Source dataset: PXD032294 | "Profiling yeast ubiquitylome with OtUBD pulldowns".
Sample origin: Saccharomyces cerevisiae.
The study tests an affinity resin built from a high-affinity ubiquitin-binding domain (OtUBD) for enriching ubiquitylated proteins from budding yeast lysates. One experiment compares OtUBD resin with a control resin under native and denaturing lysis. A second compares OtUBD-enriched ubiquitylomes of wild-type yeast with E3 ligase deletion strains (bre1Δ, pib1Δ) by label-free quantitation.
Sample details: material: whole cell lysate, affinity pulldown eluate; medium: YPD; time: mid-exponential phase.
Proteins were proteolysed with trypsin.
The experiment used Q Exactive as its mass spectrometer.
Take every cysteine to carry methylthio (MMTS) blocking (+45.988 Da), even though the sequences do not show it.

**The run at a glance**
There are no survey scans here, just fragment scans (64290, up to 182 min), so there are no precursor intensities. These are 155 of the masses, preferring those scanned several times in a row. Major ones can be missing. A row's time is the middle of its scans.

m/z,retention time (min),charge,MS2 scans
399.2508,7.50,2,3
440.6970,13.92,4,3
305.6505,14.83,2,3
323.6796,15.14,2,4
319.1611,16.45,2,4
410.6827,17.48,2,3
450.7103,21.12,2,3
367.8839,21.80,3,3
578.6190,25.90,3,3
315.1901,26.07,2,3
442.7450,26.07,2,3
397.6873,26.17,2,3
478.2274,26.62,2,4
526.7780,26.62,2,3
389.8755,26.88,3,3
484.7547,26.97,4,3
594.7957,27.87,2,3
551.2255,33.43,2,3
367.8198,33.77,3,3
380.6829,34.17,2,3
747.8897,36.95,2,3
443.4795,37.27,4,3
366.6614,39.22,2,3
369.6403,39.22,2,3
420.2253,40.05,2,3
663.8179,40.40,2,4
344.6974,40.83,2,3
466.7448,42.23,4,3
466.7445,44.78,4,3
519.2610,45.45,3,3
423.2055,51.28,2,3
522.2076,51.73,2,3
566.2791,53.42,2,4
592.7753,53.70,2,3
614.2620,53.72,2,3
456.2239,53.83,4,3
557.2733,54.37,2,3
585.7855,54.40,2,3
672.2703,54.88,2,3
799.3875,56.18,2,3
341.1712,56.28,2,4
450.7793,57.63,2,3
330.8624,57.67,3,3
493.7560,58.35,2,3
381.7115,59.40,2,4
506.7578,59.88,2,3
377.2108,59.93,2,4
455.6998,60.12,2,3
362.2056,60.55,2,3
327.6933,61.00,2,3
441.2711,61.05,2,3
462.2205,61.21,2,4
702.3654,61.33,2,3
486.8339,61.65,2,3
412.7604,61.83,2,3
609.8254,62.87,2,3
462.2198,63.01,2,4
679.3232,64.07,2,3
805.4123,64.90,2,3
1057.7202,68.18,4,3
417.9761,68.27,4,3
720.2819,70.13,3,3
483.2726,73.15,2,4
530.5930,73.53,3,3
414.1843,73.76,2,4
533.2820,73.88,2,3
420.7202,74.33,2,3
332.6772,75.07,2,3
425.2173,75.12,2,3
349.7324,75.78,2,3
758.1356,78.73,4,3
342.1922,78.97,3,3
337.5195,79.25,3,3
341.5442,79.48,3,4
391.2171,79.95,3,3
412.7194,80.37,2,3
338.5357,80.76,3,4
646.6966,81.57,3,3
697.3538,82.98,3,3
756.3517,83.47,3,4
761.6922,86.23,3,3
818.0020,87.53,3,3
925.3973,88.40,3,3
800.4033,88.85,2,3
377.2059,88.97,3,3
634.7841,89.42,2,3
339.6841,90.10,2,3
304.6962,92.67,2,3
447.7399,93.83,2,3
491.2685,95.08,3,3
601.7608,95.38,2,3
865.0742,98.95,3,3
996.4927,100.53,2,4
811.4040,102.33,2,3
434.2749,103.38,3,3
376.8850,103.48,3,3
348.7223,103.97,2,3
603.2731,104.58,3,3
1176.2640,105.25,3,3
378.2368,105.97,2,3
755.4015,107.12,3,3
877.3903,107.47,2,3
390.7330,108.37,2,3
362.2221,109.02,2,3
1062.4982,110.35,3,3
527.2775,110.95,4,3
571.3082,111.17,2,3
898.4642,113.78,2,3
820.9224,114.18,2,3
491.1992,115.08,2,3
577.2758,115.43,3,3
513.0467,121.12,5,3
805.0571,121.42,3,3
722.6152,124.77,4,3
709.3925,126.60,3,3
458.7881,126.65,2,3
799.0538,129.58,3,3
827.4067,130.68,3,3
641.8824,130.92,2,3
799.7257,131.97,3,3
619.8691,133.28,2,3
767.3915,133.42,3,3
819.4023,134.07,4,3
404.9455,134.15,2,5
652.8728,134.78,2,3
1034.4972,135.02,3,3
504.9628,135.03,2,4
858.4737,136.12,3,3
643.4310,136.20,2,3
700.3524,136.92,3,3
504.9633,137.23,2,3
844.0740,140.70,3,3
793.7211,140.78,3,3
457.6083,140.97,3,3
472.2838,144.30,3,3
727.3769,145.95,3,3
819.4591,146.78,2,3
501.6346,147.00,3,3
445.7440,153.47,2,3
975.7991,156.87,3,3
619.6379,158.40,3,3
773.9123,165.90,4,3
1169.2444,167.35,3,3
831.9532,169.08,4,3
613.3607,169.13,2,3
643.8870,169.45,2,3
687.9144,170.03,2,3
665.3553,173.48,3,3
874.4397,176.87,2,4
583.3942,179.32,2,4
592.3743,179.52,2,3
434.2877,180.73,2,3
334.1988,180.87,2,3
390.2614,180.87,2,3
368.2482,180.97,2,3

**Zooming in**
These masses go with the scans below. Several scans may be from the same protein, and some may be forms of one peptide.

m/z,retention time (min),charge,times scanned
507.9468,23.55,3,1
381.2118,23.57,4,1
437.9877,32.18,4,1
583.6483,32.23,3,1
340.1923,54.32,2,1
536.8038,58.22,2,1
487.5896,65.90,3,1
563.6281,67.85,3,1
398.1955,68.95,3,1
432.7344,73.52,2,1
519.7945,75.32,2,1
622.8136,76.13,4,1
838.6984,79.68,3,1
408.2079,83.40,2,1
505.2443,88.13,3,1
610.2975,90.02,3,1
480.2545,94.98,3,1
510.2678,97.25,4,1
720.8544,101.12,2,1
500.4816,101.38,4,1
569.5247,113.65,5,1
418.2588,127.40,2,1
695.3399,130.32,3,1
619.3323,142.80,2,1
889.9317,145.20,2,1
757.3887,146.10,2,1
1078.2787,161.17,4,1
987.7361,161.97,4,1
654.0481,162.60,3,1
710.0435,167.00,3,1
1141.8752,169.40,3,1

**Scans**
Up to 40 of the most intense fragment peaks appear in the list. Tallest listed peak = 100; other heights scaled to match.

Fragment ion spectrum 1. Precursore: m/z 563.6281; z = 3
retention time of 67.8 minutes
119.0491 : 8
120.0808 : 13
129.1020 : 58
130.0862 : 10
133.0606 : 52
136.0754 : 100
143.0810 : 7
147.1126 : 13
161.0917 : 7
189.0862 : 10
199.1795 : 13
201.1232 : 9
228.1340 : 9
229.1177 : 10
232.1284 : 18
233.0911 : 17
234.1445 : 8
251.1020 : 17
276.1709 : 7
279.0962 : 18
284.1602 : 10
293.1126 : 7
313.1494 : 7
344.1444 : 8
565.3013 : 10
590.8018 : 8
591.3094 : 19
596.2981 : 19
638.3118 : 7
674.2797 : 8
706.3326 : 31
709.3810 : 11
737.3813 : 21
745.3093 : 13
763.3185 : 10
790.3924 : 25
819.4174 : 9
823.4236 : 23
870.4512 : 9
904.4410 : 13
Best hit: LKELEQELDSTQQK
Confidence: 90%
Source protein: Intracellular protein transport protein USO1 (USO1, P25386)
Annotated peaks: {"129.1020": "y1-H2O", "706.3326": "y6", "591.3094": "y5", "147.1126": "y1", "130.0862": "y1-NH3", "870.4512": "b7", "819.4174": "y7", "234.1445": "b4-NH3²⁺"}

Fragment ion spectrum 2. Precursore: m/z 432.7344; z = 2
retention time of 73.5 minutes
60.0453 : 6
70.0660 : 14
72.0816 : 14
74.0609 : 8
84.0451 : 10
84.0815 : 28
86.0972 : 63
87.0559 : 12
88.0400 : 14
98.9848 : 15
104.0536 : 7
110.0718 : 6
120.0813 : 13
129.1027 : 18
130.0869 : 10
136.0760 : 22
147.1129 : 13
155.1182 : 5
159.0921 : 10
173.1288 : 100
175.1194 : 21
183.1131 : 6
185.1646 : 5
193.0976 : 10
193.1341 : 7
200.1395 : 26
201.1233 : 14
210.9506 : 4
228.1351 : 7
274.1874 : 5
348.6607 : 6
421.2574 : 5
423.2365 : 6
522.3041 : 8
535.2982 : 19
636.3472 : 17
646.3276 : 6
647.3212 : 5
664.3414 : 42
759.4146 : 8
Best hit: SLENFVR
Confidence: 98%
Source protein: Intermembrane lipid transfer protein VPS13 (VPS13, Q07878)
Annotated peaks: {"173.1288": "a2", "86.0972": "Imm-L/I", "664.3414": "y5", "175.1194": "y1", "535.2982": "y4", "72.0816": "Imm-V", "201.1233": "b2", "120.0813": "Imm-F", "87.0559": "Imm-N", "84.0451": "Imm-E-H2O", "759.4146": "y6-H2O", "646.3276": "y5-H2O", "183.1131": "b2-H2O", "60.0453": "a1", "647.3212": "y5-NH3", "274.1874": "y2", "421.2574": "y3"}

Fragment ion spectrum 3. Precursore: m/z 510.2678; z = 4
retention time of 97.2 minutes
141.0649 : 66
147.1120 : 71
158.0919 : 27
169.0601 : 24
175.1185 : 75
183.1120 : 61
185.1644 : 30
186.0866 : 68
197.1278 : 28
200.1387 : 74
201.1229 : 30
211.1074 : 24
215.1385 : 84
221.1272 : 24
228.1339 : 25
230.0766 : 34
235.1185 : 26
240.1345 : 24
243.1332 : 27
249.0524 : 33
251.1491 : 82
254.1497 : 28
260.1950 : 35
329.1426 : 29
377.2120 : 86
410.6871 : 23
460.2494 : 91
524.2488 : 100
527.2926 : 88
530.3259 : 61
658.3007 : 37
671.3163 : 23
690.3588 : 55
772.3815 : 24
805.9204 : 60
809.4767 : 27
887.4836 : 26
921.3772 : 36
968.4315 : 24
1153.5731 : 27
Best hit: ANLESLEKEHEDLAAQLK
Confidence: 90%
Source protein: Intracellular protein transport protein USO1 (USO1, P25386)
Annotated peaks: {"147.1120": "y1", "186.0866": "b2", "530.3259": "y5", "805.9204": "y14²⁺", "260.1950": "y2", "1153.5731": "y10", "158.0919": "a2", "887.4836": "y8", "169.0601": "b2-NH3"}

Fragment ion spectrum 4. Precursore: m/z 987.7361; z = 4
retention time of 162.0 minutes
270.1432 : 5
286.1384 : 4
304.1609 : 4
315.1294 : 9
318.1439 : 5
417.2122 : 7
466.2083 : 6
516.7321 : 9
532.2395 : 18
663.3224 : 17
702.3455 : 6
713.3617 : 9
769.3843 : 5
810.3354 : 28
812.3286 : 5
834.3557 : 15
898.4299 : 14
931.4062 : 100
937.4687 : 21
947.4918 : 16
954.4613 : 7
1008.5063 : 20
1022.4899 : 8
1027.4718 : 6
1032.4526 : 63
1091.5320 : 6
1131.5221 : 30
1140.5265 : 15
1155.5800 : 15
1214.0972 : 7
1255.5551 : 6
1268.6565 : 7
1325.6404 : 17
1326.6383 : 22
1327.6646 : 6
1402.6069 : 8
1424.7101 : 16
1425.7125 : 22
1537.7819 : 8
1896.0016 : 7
Best hit: DQALSNAHFLLDVLNGIAPGYVDYDLVTPGNTEEER as its M+2 isotope
Confidence: 55%
Lower-ranked matches: DQALSNAHFLLDVLN(deam)GIAPGYVDYDLVTPGNTEEER as its M+1 isotope - 35%
Source protein: Fimbrin (SAC6, P32599)
Annotated peaks for the leading candidate: {"931.4062": "y8", "1032.4526": "y9", "1131.5221": "y10", "1326.6383": "b12 iso1", "1425.7125": "b13 iso1", "532.2395": "internal PGYVD", "663.3224": "b12²⁺", "1325.6404": "b12", "1424.7101": "b13", "834.3557": "y7", "315.1294": "b3", "516.7321": "y9²⁺", "1537.7819": "b14", "417.2122": "internal PGYV", "466.2083": "y8²⁺", "1027.4718": "y18²⁺", "318.1439": "internal PGY", "304.1609": "y2"}

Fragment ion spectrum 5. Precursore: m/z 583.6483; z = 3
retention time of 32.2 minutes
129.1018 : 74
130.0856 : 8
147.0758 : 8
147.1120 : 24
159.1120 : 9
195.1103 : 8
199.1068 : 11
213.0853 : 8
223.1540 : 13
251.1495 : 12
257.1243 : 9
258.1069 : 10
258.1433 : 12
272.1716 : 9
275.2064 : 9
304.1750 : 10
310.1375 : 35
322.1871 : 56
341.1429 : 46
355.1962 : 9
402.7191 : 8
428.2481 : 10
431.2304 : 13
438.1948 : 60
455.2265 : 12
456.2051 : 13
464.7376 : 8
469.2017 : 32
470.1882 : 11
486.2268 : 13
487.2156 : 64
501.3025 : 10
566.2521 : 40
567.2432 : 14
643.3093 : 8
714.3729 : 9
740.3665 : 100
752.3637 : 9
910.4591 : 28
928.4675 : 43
Best hit: ALHISGNKPESNPEKK
Confidence: 90%
Source protein: Inactive metallocarboxypeptidase ECM14 (ECM14, P38836)
Annotated peaks: {"129.1018": "y1-H2O", "322.1871": "b3", "341.1429": "internal NPE", "928.4675": "y8", "910.4591": "y8-H2O", "147.1120": "y1", "258.1433": "internal ISG", "501.3025": "y4", "304.1750": "b3-H2O", "714.3729": "y13²⁺", "355.1962": "internal KPE", "275.2064": "y2", "464.7376": "y8²⁺", "130.0856": "y1-NH3", "402.7191": "b8-NH3²⁺"}

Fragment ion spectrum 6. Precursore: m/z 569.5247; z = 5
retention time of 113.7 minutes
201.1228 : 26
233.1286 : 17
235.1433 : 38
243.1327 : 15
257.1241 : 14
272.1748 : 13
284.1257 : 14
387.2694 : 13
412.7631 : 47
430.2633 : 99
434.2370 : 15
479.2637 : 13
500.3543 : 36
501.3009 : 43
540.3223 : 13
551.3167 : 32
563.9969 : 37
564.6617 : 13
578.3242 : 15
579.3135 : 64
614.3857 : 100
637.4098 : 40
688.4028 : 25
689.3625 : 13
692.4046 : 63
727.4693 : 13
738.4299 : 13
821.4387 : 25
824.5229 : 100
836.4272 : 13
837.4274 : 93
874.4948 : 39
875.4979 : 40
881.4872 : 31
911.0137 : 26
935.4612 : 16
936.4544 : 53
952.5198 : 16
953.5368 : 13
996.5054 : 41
Best hit: none found

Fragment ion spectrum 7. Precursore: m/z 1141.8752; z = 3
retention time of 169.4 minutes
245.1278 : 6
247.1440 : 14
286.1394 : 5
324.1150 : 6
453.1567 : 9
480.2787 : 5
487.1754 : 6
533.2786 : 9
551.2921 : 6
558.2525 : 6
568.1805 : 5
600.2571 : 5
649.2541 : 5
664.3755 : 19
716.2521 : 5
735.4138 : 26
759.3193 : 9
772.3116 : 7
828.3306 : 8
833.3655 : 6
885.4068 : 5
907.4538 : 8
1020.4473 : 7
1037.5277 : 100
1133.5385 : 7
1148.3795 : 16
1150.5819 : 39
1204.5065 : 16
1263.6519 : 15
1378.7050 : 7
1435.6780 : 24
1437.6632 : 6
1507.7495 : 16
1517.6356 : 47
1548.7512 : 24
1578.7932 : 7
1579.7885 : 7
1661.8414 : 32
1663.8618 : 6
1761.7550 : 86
Best hit: HINSVLAGDQDIGDLLPFPTDTFQLFDECR as its M+1 isotope
Confidence: 90%
Source protein: Fimbrin (SAC6, P32599)
Annotated peaks: {"1761.7550": "y14", "1517.6356": "y12", "1661.8414": "b16", "735.4138": "b7", "1435.6780": "b14", "1548.7512": "b15", "664.3755": "b6", "1204.5065": "y9", "533.2786": "b5-H2O", "453.1567": "y3", "759.3193": "y12²⁺", "907.4538": "b9", "828.3306": "y6", "558.2525": "internal PFPTD", "551.2921": "b5", "245.1278": "internal PF", "324.1150": "y2", "286.1394": "internal DIG", "568.1805": "y4"}

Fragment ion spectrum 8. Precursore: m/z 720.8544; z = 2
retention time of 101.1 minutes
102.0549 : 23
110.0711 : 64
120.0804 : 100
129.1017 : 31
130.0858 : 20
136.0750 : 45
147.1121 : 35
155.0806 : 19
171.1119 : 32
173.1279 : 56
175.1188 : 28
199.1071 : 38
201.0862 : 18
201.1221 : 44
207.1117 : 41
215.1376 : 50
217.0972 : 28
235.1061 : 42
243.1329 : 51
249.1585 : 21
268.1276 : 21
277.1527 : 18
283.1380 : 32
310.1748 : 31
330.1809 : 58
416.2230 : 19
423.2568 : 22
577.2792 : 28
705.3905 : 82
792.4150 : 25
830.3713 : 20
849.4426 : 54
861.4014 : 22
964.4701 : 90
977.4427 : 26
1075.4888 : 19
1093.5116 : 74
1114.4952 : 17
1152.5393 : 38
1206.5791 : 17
Best hit: FSLEDGSPNALYK
Confidence: 99%
Source protein: Intermembrane lipid transfer protein VPS13 (VPS13, Q07878)
Annotated peaks: {"120.0804": "Imm-F", "964.4701": "y9", "705.3905": "y6", "1093.5116": "y10", "330.1809": "b3-H2O", "173.1279": "internal SL-CO", "849.4426": "y8", "243.1329": "internal LE", "215.1376": "internal LE-CO", "136.0750": "Imm-Y", "201.1221": "internal SL", "235.1061": "b2", "207.1117": "a2", "147.1121": "y1", "283.1380": "internal PNA", "129.1017": "y1-H2O", "310.1748": "y2", "217.0972": "b2-H2O", "792.4150": "y7", "102.0549": "Imm-E", "423.2568": "y3", "249.1585": "internal LY-CO", "130.0858": "y1-NH3", "416.2230": "y8-H2O²⁺", "277.1527": "internal LY", "1114.4952": "b11-NH3"}

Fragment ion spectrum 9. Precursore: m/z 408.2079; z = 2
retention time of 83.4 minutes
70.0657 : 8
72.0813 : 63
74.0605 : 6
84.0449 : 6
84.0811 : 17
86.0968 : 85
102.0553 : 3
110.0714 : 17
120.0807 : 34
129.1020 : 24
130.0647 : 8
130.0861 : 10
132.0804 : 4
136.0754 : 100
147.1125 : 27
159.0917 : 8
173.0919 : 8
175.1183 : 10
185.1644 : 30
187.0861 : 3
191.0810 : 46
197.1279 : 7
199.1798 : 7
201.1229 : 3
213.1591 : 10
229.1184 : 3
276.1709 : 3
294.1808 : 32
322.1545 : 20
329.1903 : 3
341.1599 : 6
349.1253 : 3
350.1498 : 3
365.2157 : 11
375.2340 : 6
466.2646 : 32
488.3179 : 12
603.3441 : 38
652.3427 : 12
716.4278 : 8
Best hit: unassigned

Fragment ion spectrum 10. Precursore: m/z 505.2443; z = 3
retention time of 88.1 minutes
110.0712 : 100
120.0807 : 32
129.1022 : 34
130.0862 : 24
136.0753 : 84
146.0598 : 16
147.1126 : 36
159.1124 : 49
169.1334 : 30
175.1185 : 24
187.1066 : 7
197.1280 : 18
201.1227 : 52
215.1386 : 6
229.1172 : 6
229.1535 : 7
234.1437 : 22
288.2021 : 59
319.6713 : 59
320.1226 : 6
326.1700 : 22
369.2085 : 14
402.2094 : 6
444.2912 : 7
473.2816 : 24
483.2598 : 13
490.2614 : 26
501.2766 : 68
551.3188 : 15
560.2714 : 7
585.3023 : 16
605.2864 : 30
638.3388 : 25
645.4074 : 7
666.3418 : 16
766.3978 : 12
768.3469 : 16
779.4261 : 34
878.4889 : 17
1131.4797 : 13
Best hit: SVPVEYAYDSDIR
Confidence: 99%
Source protein: Intermembrane lipid transfer protein VPS13 (VPS13, Q07878)
Annotated peaks: {"136.0753": "Imm-Y", "288.2021": "y2", "159.1124": "a2", "605.2864": "y5", "490.2614": "y4", "175.1185": "y1", "326.1700": "internal PVE", "768.3469": "y6", "1131.4797": "y9", "187.1066": "b2", "560.2714": "internal PVEYA"}
Likely interfering peptide: RGSTVHVIDFGLSK, 3+, precursor 505.95. Ions: y1 147.1126, y2 234.1437, b4 402.2094, b5 501.2766, y5 551.3188, b6 638.3388, y6 666.3418, y7 779.4261, y8 878.4889

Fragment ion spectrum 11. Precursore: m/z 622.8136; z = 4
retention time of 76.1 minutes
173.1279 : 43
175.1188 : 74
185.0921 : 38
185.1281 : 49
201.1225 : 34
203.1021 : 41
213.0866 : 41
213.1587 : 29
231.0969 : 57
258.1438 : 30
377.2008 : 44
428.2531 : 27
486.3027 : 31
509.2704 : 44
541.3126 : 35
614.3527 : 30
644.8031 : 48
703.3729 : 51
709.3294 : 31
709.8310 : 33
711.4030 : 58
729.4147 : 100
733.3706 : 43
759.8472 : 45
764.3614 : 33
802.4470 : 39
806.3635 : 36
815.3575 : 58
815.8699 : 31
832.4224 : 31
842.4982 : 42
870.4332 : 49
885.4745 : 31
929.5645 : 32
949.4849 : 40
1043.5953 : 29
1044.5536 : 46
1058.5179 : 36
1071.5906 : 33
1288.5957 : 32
Best hit: LKGEITSLQTETESTHENLTEK
Confidence: 90%
Source protein: Intracellular protein transport protein USO1 (USO1, P25386)
Annotated peaks: {"729.4147": "b7", "815.3575": "y14-NH3²⁺", "711.4030": "b7-H2O", "231.0969": "internal TE", "870.4332": "y7", "644.8031": "y11²⁺", "759.8472": "y13²⁺", "377.2008": "y3", "173.1279": "internal SL-CO", "733.3706": "y6", "842.4982": "b8", "203.1021": "internal TE-CO", "213.0866": "internal TE-H2O", "1058.5179": "y9", "201.1225": "internal SL", "1071.5906": "b10", "709.8310": "y12²⁺ iso1", "1288.5957": "y11", "709.3294": "y12²⁺", "258.1438": "y2-H2O", "428.2531": "b4"}

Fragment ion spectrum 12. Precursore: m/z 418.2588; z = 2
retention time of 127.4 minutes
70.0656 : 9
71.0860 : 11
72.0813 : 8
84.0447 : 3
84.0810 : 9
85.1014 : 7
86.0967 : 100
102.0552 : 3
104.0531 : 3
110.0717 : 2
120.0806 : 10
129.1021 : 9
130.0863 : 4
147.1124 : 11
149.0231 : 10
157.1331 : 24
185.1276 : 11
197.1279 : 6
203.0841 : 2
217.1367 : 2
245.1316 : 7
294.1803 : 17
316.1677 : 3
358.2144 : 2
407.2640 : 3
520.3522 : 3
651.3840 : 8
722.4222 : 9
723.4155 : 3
Best hit: LAMLIFK
Confidence: 99%
Source protein: Intermembrane lipid transfer protein VPS13 (VPS13, Q07878)
Annotated peaks: {"86.0967": "Imm-L/I", "157.1331": "a2", "294.1803": "y2", "185.1276": "b2", "147.1124": "y1", "120.0806": "Imm-F", "129.1021": "y1-H2O", "722.4222": "y6", "84.0810": "Imm-K-NH3", "651.3840": "y5", "245.1316": "internal ML", "130.0863": "y1-NH3", "407.2640": "y3", "316.1677": "b3", "104.0531": "Imm-M", "520.3522": "y4", "217.1367": "internal ML-CO", "358.2144": "internal MLI", "203.0841": "internal AM"}

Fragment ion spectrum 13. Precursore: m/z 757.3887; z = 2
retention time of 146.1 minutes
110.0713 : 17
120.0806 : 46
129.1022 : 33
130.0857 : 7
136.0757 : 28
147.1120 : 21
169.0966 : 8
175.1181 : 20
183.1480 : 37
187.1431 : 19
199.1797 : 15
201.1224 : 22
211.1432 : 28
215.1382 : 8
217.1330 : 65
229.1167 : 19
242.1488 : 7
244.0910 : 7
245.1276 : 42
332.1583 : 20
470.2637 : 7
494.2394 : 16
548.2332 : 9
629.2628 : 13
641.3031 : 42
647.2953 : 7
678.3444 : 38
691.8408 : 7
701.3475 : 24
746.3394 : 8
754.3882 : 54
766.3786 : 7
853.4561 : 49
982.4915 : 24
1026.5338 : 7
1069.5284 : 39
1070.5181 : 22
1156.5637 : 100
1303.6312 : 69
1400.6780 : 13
Best hit: IPFSSEVIFSTMR
Confidence: 99%
Source protein: K(+)/H(+) antiporter 1 (KHA1, P40309)
Annotated peaks: {"1156.5637": "y10", "1303.6312": "y11", "217.1330": "internal PF-CO", "754.3882": "y6", "853.4561": "y7", "120.0806": "Imm-F", "641.3031": "y5", "245.1276": "internal PF", "1069.5284": "y9", "183.1480": "a2", "211.1432": "b2", "982.4915": "y8", "201.1224": "internal EV-CO", "175.1181": "y1", "332.1583": "internal PFS", "229.1167": "internal EV", "494.2394": "y4", "1400.6780": "y12", "548.2332": "internal PFSSE", "691.8408": "y12-H2O²⁺"}

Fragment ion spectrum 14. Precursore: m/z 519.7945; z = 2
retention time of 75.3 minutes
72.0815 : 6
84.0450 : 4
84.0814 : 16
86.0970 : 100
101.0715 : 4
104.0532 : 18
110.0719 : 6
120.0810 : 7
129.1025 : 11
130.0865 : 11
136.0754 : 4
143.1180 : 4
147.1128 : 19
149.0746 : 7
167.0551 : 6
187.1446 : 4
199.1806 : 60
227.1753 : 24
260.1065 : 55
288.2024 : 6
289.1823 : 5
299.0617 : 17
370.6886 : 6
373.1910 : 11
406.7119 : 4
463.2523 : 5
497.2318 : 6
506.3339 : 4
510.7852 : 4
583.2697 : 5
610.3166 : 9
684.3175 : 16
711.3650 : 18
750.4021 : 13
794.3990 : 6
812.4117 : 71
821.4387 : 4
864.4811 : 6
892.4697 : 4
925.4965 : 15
Best hit: LLFM(ox)VMLR
Confidence: 25%
Lower-ranked matches: LLFMVM(ox)LR - 15%
Source protein: Uncharacterized protein YOR296W (YOR296W, Q08748), if the peptide is right
Annotated peaks for the leading candidate: {"86.0970": "Imm-L/I", "812.4117": "y6", "199.1806": "a2", "227.1753": "b2", "104.0532": "Imm-M", "925.4965": "y7", "120.0810": "Imm-F", "72.0815": "Imm-V", "288.2024": "y2", "463.2523": "y7²⁺", "406.7119": "y6²⁺", "510.7852": "prec-H2O²⁺"}

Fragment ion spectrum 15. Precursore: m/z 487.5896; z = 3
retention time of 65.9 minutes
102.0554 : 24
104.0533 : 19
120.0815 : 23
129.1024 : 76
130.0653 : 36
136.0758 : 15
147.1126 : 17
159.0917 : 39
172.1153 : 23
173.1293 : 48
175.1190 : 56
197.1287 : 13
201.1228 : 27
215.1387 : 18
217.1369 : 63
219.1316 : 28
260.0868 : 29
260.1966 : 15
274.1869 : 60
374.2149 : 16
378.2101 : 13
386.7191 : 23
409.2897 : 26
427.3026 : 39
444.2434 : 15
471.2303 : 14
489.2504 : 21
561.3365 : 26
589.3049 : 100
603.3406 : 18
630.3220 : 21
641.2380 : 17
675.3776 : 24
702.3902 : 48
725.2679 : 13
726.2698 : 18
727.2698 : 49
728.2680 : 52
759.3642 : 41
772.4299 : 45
Best hit: KVSEWELTNQAR
Confidence: 99%
Source protein: Intermembrane lipid transfer protein VPS13 (VPS13, Q07878)
Annotated peaks: {"589.3049": "y5", "175.1190": "y1", "702.3902": "y6", "759.3642": "b6", "159.0917": "Imm-W", "102.0554": "Imm-E", "630.3220": "b5", "374.2149": "y3", "444.2434": "b4", "471.2303": "y4-NH3"}

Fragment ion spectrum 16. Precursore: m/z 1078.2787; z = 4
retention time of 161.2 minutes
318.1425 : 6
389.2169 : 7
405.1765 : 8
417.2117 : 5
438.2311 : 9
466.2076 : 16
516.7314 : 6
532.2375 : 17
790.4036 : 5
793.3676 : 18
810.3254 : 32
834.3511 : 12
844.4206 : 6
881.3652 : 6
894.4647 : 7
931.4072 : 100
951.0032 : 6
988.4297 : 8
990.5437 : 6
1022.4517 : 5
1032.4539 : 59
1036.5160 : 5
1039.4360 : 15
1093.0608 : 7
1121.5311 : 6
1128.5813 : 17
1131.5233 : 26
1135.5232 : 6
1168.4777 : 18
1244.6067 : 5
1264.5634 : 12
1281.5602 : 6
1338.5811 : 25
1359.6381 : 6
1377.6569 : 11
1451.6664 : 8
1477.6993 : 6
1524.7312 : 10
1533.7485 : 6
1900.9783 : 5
Best hit: SFKDQALSNAHFLLDVLN(deam)GIAPGYVDYDLVTPGNTEEER as its M+1 isotope
Confidence: 75%
Lower-ranked matches: SFKDQALSN(deam)AHFLLDVLNGIAPGYVDYDLVTPGNTEEER as its M+1 isotope - 15%
Source protein: Fimbrin (SAC6, P32599)
Annotated peaks for the leading candidate: {"931.4072": "y8", "1032.4539": "y9", "1131.5233": "y10", "532.2375": "internal PGYVD", "1128.5813": "b21²⁺", "466.2076": "y8²⁺", "834.3511": "y7", "1524.7312": "b28-NH3²⁺", "1093.0608": "b20²⁺", "844.4206": "b15²⁺", "1359.6381": "y12", "516.7314": "y9²⁺", "318.1425": "internal PGY", "790.4036": "b7", "417.2117": "internal PGYV", "1244.6067": "y11", "1036.5160": "b19²⁺"}

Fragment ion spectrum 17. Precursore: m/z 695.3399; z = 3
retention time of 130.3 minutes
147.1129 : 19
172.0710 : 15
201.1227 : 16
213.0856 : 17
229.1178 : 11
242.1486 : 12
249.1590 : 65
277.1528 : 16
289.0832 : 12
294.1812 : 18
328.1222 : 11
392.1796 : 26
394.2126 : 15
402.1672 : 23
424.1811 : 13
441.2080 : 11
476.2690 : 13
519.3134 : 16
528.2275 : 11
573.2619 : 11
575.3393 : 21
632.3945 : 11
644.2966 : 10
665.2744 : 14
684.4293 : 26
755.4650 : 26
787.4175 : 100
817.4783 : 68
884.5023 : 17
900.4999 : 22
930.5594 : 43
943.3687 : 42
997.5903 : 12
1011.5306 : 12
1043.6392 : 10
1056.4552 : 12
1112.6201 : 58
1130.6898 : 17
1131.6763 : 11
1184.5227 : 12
Best hit: DYKYDEEIQLPDVSELK
Confidence: 90%
Source protein: Intermembrane lipid transfer protein VPS13 (VPS13, Q07878)
Annotated peaks: {"787.4175": "y7", "943.3687": "b7", "900.4999": "y8", "575.3393": "y5", "147.1129": "y1", "394.2126": "y7²⁺", "476.2690": "y4", "1056.4552": "b8", "1011.5306": "y9-NH3", "1184.5227": "b9", "528.2275": "internal PDVSE"}

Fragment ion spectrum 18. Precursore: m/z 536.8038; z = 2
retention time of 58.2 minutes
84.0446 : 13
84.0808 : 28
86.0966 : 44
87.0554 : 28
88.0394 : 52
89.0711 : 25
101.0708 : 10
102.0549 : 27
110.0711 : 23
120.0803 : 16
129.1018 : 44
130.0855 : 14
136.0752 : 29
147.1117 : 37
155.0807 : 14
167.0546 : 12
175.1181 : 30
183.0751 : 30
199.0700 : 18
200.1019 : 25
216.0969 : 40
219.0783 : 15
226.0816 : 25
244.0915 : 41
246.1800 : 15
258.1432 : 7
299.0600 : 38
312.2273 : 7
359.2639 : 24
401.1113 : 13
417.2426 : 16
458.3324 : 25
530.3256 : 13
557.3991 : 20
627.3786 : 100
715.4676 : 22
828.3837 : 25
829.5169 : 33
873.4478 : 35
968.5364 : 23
Best hit: NENSAVVLVK
Confidence: 99%
Source protein: Mannosyl phosphorylinositol ceramide synthase regulatory protein CSG2 (CSG2, P35206)
Annotated peaks: {"86.0966": "Imm-L/I", "129.1018": "y1-H2O", "244.0915": "b2", "216.0969": "a2", "147.1117": "y1", "829.5169": "y8", "87.0554": "a1", "84.0808": "Imm-K-NH3", "102.0549": "Imm-E", "458.3324": "y4", "226.0816": "b2-H2O", "359.2639": "y3", "715.4676": "y7", "557.3991": "y5", "246.1800": "y2", "130.0855": "y1-NH3", "84.0446": "Imm-E-H2O", "258.1432": "internal SAV", "312.2273": "internal VVL"}

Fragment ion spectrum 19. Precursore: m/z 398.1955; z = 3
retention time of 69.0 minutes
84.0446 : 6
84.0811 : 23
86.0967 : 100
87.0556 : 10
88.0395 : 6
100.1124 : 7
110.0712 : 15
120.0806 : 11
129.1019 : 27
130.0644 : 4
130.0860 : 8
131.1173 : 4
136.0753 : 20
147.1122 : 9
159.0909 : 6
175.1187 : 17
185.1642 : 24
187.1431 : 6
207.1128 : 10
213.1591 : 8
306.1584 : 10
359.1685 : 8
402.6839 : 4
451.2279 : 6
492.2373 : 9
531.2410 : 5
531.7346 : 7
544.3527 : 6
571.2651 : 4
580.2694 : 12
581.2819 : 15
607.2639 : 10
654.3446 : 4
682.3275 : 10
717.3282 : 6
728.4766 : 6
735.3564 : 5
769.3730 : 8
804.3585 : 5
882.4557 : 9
Best hit: IQFSHEFER
Confidence: 99%
Source protein: Intermembrane lipid transfer protein VPS13 (VPS13, Q07878)
Annotated peaks: {"86.0967": "Imm-L/I", "175.1187": "y1", "110.0712": "Imm-H", "580.2694": "y4", "120.0806": "Imm-F", "359.1685": "y5²⁺", "531.7346": "y8-NH3²⁺", "451.2279": "y3", "84.0446": "Imm-E-H2O", "717.3282": "y5", "804.3585": "y6", "531.2410": "y8-H2O²⁺", "402.6839": "y6²⁺"}

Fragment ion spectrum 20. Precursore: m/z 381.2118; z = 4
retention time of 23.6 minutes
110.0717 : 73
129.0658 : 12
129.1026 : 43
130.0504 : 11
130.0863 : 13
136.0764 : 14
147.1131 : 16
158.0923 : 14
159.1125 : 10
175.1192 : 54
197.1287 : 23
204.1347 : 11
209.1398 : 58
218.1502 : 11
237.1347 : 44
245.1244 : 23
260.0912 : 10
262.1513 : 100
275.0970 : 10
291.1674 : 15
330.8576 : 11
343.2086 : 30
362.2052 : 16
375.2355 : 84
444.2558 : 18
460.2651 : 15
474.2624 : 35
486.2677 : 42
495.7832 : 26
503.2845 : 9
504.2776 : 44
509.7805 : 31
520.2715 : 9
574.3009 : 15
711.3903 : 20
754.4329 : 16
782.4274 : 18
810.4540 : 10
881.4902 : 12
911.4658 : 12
Best hit: HVNKRPASGAEISR
Confidence: 90%
Source protein: Fimbrin (SAC6, P32599)
Annotated peaks: {"262.1513": "y2", "375.2355": "y3", "110.0717": "Imm-H", "209.1398": "a2", "175.1192": "y1", "237.1347": "b2", "504.2776": "y4", "486.2677": "y4-H2O", "474.2624": "b9²⁺", "509.7805": "b10²⁺", "245.1244": "y2-NH3", "574.3009": "b11²⁺", "158.0923": "y1-NH3", "129.0658": "internal GA"}

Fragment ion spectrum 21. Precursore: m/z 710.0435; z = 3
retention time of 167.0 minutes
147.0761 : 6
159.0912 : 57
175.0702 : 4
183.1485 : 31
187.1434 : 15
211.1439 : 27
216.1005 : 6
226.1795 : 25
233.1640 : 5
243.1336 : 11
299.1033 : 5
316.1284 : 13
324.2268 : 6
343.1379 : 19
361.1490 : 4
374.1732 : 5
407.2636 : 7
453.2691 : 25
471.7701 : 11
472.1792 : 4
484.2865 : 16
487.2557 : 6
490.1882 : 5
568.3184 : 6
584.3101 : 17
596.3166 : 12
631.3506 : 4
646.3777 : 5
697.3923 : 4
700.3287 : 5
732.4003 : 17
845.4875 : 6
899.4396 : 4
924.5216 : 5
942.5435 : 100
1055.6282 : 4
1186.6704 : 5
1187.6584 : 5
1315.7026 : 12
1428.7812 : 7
Best hit: SSWEPLLEMIPITFHLSK
Confidence: 99%
Source protein: Intermembrane lipid transfer protein VPS13 (VPS13, Q07878)
Annotated peaks: {"942.5435": "y8", "159.0912": "Imm-W", "183.1485": "internal PL-CO", "211.1439": "internal PL", "453.2691": "internal EPLL", "343.1379": "b3-H2O", "732.4003": "y6", "584.3101": "internal PLLEM", "484.2865": "y4", "316.1284": "internal WE", "596.3166": "internal PITFH", "1315.7026": "y11", "243.1336": "internal LE", "471.7701": "y8²⁺", "1428.7812": "y12", "845.4875": "y7", "324.2268": "internal PLL", "147.0761": "a2", "487.2557": "internal LLEM", "700.3287": "b6", "1186.6704": "y10", "490.1882": "b4", "924.5216": "y8-H2O", "374.1732": "internal LEM", "697.3923": "internal PLLEMI", "1055.6282": "y9", "631.3506": "y5", "361.1490": "b3", "472.1792": "b4-H2O", "175.0702": "b2"}

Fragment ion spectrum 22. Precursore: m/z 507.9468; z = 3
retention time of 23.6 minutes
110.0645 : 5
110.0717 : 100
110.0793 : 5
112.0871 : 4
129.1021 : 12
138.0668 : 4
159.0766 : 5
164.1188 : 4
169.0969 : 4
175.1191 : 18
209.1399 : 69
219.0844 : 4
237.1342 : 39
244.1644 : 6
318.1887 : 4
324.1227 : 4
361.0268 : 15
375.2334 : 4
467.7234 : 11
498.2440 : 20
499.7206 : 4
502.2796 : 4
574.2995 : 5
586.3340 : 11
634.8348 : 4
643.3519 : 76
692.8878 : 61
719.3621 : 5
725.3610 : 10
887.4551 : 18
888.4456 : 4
The same neutral mass as scan 20, at another charge and at about the same time. Recurring here: that scan's b2, b11²⁺, y1 and y3.
Best hit: HVNKRPASGAEISR
Confidence: 99%
Source protein: Fimbrin (SAC6, P32599)
Annotated peaks: {"110.0717": "Imm-H", "643.3519": "y12²⁺", "209.1399": "a2", "692.8878": "y13²⁺", "237.1342": "b2", "887.4551": "y9", "175.1191": "y1", "586.3340": "y11²⁺", "719.3621": "y7", "110.0645": "b2-H2O²⁺", "574.2995": "b11²⁺", "159.0766": "internal AS", "169.0969": "internal PA", "634.8348": "y12-NH3²⁺", "318.1887": "b5²⁺", "375.2334": "y3", "112.0871": "Imm-R-NH3"}

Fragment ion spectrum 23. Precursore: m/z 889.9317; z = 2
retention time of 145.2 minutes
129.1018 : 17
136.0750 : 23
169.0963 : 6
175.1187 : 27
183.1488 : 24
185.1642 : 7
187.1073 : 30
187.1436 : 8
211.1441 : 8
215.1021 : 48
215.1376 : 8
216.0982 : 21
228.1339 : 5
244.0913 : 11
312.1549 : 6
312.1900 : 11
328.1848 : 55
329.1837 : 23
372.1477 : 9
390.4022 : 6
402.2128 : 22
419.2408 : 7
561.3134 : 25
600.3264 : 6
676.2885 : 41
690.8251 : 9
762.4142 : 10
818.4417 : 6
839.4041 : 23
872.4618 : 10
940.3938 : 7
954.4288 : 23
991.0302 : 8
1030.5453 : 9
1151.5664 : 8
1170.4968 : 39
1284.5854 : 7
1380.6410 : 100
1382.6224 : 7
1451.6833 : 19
Best hit: DVIAPLTDDYDVWTR
Confidence: 99%
Source protein: Inactive metallocarboxypeptidase ECM14 (ECM14, P38836)
Annotated peaks: {"1380.6410": "y11", "328.1848": "b3", "215.1021": "b2", "1170.4968": "y9", "187.1073": "a2", "175.1187": "y1", "561.3134": "y4", "183.1488": "internal PL-CO", "839.4041": "y6", "954.4288": "y7", "136.0750": "Imm-Y", "1451.6833": "y12", "312.1900": "internal PLT", "690.8251": "y11²⁺", "215.1376": "internal LT", "187.1436": "internal LT-CO", "211.1441": "internal PL", "169.0963": "internal AP"}

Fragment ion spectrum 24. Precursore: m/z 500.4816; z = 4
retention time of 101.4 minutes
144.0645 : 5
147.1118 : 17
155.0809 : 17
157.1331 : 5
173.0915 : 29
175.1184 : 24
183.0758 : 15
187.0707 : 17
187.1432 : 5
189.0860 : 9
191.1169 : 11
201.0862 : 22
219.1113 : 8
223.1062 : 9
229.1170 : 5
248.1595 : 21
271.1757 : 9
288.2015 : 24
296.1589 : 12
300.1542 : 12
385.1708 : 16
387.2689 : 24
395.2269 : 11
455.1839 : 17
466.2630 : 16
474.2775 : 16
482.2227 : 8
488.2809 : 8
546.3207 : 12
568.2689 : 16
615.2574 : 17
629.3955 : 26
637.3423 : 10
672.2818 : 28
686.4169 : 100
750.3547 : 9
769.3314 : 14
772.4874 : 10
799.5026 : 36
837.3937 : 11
Best hit: none found

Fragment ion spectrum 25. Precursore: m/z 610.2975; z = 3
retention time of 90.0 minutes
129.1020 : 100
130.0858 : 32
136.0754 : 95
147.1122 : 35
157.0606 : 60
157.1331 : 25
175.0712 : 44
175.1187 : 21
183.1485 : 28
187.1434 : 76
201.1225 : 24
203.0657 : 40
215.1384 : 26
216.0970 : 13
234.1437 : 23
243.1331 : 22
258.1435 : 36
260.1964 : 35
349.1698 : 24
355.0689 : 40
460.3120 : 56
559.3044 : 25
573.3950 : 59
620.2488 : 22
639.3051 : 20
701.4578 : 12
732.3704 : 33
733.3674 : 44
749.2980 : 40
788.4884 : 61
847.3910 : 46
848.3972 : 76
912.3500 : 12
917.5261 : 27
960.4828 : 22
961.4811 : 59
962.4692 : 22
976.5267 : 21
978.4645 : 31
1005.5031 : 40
Best hit: SDSSKDEYESQISLLK
Confidence: 99%
Source protein: Intracellular protein transport protein USO1 (USO1, P25386)
Annotated peaks: {"129.1020": "y1-H2O", "136.0754": "Imm-Y", "187.1434": "y3²⁺", "788.4884": "y7", "573.3950": "y5", "460.3120": "y4", "175.0712": "a2", "749.2980": "b7", "203.0657": "b2", "147.1122": "y1", "260.1964": "y2", "130.0858": "y1-NH3", "917.5261": "y8", "201.1225": "internal IS", "620.2488": "b6", "216.0970": "internal SQ", "912.3500": "b8", "701.4578": "y6"}

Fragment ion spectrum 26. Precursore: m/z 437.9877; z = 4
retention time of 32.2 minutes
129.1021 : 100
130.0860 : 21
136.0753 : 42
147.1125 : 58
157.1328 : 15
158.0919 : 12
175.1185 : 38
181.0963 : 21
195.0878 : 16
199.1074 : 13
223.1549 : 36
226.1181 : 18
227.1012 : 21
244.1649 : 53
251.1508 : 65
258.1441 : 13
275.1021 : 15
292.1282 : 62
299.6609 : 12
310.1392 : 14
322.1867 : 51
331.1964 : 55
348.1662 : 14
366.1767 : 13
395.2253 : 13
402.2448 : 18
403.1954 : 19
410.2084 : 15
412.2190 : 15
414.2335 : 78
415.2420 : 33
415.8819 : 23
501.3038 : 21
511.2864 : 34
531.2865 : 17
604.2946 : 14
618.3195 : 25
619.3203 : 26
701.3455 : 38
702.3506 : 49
Same neutral mass as scan 5, in a different charge state and at about the same time. Recurring here: scan 5's b3, y1 and y4.
Best hit: ALHISGNKPESNPEKK
Confidence: 60%
Source protein: Inactive metallocarboxypeptidase ECM14 (ECM14, P38836), if the peptide is right
Annotated peaks: {"129.1021": "y1-H2O", "251.1508": "y4²⁺", "147.1125": "y1", "322.1867": "b3", "130.0860": "y1-NH3", "501.3038": "y4", "157.1328": "a2", "258.1441": "internal ISG", "299.6609": "y5-NH3²⁺"}

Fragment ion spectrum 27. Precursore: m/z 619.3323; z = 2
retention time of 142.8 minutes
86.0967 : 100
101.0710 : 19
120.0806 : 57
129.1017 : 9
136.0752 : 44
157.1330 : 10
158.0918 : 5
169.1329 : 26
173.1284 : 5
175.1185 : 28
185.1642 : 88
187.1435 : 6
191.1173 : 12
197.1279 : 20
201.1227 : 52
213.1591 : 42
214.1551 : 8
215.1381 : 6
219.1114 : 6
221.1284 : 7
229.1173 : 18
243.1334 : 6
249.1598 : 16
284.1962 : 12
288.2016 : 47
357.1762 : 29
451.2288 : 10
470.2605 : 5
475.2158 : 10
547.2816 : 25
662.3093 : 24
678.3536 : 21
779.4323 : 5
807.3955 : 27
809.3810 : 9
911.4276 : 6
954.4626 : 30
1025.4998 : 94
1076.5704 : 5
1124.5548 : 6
Best hit: LVAFENIFER
Confidence: 99%
Source protein: Intracellular protein transport protein USO1 (USO1, P25386)
Annotated peaks: {"86.0967": "Imm-L/I", "1025.4998": "y8", "185.1642": "a2", "120.0806": "Imm-F", "213.1591": "b2", "954.4626": "y7", "357.1762": "internal ENI", "175.1185": "y1", "807.3955": "y6", "547.2816": "y4-NH3", "678.3536": "y5", "191.1173": "internal AF-CO", "284.1962": "b3", "451.2288": "y3", "219.1114": "internal AF", "1124.5548": "y9", "158.0918": "y1-NH3"}

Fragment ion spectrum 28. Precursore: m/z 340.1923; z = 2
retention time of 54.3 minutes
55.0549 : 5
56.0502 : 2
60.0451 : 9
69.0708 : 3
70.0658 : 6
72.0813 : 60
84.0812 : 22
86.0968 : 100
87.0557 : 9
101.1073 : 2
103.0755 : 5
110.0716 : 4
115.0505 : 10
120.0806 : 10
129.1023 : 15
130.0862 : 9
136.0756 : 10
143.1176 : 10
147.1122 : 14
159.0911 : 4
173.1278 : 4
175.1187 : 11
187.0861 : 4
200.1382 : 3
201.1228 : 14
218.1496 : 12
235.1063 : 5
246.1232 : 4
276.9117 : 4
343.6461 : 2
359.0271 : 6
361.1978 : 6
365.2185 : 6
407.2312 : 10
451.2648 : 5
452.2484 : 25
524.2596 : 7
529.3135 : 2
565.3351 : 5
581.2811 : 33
Best hit: GGLSFAK
Confidence: 99%
Source protein: Intermembrane lipid transfer protein VPS13 (VPS13, Q07878)
Annotated peaks: {"86.0968": "Imm-L/I", "452.2484": "y4", "84.0812": "Imm-K-NH3", "129.1023": "y1-H2O", "201.1228": "y2-NH3", "147.1122": "y1", "218.1496": "y2", "115.0505": "b2", "120.0806": "Imm-F", "87.0557": "a2", "130.0862": "y1-NH3", "60.0451": "Imm-S", "365.2185": "y3", "565.3351": "y5", "235.1063": "internal SF", "200.1382": "a3", "101.1073": "Imm-K"}

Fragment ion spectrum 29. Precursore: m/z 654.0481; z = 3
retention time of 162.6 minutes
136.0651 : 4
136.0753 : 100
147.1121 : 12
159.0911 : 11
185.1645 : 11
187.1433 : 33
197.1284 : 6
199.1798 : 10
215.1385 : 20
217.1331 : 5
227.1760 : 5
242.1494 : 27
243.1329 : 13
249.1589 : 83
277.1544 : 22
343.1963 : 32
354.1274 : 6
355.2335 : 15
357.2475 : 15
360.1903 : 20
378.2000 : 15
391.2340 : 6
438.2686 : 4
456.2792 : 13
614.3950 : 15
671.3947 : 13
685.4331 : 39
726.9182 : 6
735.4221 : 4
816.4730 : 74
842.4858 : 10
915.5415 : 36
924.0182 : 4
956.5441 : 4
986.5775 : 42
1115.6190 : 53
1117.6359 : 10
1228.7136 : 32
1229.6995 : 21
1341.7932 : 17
Best hit: LYTIQLLEAVMATRPLK
Confidence: 99%
Source protein: Intracellular protein transport protein USO1 (USO1, P25386)
Annotated peaks: {"136.0753": "Imm-Y", "249.1589": "a2", "816.4730": "y7", "1115.6190": "y10", "986.5775": "y9", "685.4331": "y6", "915.5415": "y8", "187.1433": "internal TI-CO", "1228.7136": "y11", "343.1963": "internal TIQ", "242.1494": "internal IQ", "277.1544": "b2", "360.1903": "b3-H2O", "215.1385": "internal TI", "1341.7932": "y12", "378.2000": "b3", "614.3950": "y5", "355.2335": "internal IQL", "357.2475": "y3", "456.2792": "internal TIQL", "671.3947": "y12²⁺", "243.1329": "internal LE", "147.1121": "y1", "199.1798": "internal LL-CO", "842.4858": "y15²⁺", "726.9182": "y13-NH3²⁺", "197.1284": "internal TI-H2O", "227.1760": "internal LL", "735.4221": "y13²⁺", "956.5441": "b8-H2O", "924.0182": "y16²⁺"}

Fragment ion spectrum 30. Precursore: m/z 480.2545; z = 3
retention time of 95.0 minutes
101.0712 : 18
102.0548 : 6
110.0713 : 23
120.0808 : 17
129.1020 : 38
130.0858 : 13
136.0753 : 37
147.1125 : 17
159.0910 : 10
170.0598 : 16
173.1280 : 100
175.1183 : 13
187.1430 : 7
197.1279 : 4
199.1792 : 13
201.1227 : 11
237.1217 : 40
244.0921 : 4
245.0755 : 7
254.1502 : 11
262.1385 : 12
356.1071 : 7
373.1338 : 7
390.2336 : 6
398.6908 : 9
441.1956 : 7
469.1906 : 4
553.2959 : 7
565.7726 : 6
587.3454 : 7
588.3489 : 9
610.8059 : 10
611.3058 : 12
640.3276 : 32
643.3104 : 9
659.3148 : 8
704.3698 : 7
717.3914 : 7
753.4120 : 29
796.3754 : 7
Best hit: SLQDEILSYKDK
Confidence: 99%
Source protein: Intracellular protein transport protein USO1 (USO1, P25386)
Annotated peaks: {"173.1280": "a2", "129.1020": "y1-H2O", "136.0753": "Imm-Y", "640.3276": "y5", "753.4120": "y6", "101.0712": "Imm-Q", "147.1125": "y1", "130.0858": "y1-NH3", "611.3058": "y10-NH3²⁺", "262.1385": "y2", "201.1227": "b2", "610.8059": "y10-H2O²⁺", "245.0755": "internal DE", "553.2959": "y4", "373.1338": "internal QDE", "102.0548": "Imm-E", "390.2336": "y3", "244.0921": "internal QD"}

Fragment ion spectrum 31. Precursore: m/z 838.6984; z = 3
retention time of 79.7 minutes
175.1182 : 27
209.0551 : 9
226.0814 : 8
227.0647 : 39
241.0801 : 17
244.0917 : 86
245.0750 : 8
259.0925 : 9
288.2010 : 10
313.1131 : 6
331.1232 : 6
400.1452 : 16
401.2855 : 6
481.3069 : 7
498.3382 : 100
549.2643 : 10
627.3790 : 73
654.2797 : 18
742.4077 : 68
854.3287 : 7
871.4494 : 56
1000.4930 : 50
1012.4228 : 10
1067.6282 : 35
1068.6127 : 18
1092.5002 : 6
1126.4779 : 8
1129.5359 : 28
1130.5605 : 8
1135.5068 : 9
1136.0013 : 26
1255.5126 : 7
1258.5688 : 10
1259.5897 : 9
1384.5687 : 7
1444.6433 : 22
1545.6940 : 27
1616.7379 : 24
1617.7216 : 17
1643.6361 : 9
Best hit: DQSSIDNHATGEEEEEDEPLLR as its M+1 isotope
Confidence: 85%
Source protein: Intermembrane lipid transfer protein VPS13 (VPS13, Q07878)
Annotated peaks: {"498.3382": "y4", "244.0917": "b2", "627.3790": "y5", "742.4077": "y6", "871.4494": "y7", "1000.4930": "y8", "227.0647": "b2-NH3", "1129.5359": "y9", "175.1182": "y1", "1545.6940": "y13", "1136.0013": "y20²⁺ iso1", "1616.7379": "y14", "1444.6433": "y12", "241.0801": "internal EE-H2O", "400.1452": "b4-H2O", "1258.5688": "y10", "288.2010": "y2", "1135.5068": "y20²⁺", "259.0925": "internal EE", "226.0814": "b2-H2O", "1126.4779": "b11", "245.0750": "internal ED", "481.3069": "y4-NH3", "1255.5126": "b12", "1384.5687": "b13", "313.1131": "b3-H2O", "331.1232": "b3", "401.2855": "y3"}

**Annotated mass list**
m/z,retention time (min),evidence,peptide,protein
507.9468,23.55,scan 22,HVNKRPASGAEISR,SAC6
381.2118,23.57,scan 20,HVNKRPASGAEISR,SAC6
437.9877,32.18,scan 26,ALHISGNKPESNPEKK (uncertain),"ECM14, if the peptide is right"
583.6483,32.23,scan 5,ALHISGNKPESNPEKK,ECM14
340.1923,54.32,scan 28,GGLSFAK,VPS13
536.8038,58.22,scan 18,NENSAVVLVK,CSG2
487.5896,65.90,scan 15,KVSEWELTNQAR,VPS13
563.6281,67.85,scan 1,LKELEQELDSTQQK,USO1
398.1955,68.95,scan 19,IQFSHEFER,VPS13
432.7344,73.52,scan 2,SLENFVR,VPS13
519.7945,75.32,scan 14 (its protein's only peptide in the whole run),LLFM(ox)VMLR (only a guess),"YOR296W, if the peptide is right (rests on one peptide)"
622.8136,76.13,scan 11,LKGEITSLQTETESTHENLTEK,USO1
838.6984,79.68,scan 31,DQSSIDNHATGEEEEEDEPLLR as its M+1 isotope,VPS13
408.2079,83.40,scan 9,not assigned,-
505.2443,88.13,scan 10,SVPVEYAYDSDIR,VPS13
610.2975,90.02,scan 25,SDSSKDEYESQISLLK,USO1
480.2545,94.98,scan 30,SLQDEILSYKDK,USO1
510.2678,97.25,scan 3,ANLESLEKEHEDLAAQLK,USO1
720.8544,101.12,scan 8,FSLEDGSPNALYK,VPS13
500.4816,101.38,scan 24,not assigned,-
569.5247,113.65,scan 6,not assigned,-
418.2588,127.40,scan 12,LAMLIFK,VPS13
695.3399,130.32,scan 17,DYKYDEEIQLPDVSELK,VPS13
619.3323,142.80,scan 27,LVAFENIFER,USO1
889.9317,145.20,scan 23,DVIAPLTDDYDVWTR,ECM14
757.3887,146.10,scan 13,IPFSSEVIFSTMR,KHA1
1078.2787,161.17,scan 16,SFKDQALSNAHFLLDVLN(deam)GIAPGYVDYDLVTPGNTEEER as its M+1 isotope (uncertain),SAC6
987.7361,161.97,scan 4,DQALSNAHFLLDVLNGIAPGYVDYDLVTPGNTEEER as its M+2 isotope (uncertain),SAC6
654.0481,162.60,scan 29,LYTIQLLEAVMATRPLK,USO1
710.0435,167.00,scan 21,SSWEPLLEMIPITFHLSK,VPS13
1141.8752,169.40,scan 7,HINSVLAGDQDIGDLLPFPTDTFQLFDECR as its M+1 isotope,SAC6

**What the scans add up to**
- Scans 1, 3, 11, 25, 27, 29 and 30: 7 peptides of Intracellular protein transport protein USO1 (USO1, P25386). These scans cover residues 159-175, 222-231, 742-763, 1045-1060, 1145-1162, 1435-1446 and 1640-1653 of its 1790 residues.
- Scans 2, 8, 10, 12, 15, 17, 19, 21, 28 and 31: 10 peptides of Intermembrane lipid transfer protein VPS13 (VPS13, Q07878). These scans cover residues 113-124, 240-246, 563-575, 586-607, 1668-1674, 1699-1707, 1801-1818, 2022-2034, 2721-2737 and 2882-2888 of its 3144 residues.
- Scans 4, 7, 16, 20 and 22: 4 peptides of Fimbrin (SAC6, P32599). These scans cover residues 148-177, 459-472 and 559-597 of its 642 residues.
- Scans 5 and 23: 2 peptides of Inactive metallocarboxypeptidase ECM14 (ECM14, P38836). These scans cover residues 48-62 and 158-173 of its 430 residues. Scan 26 may belong here too.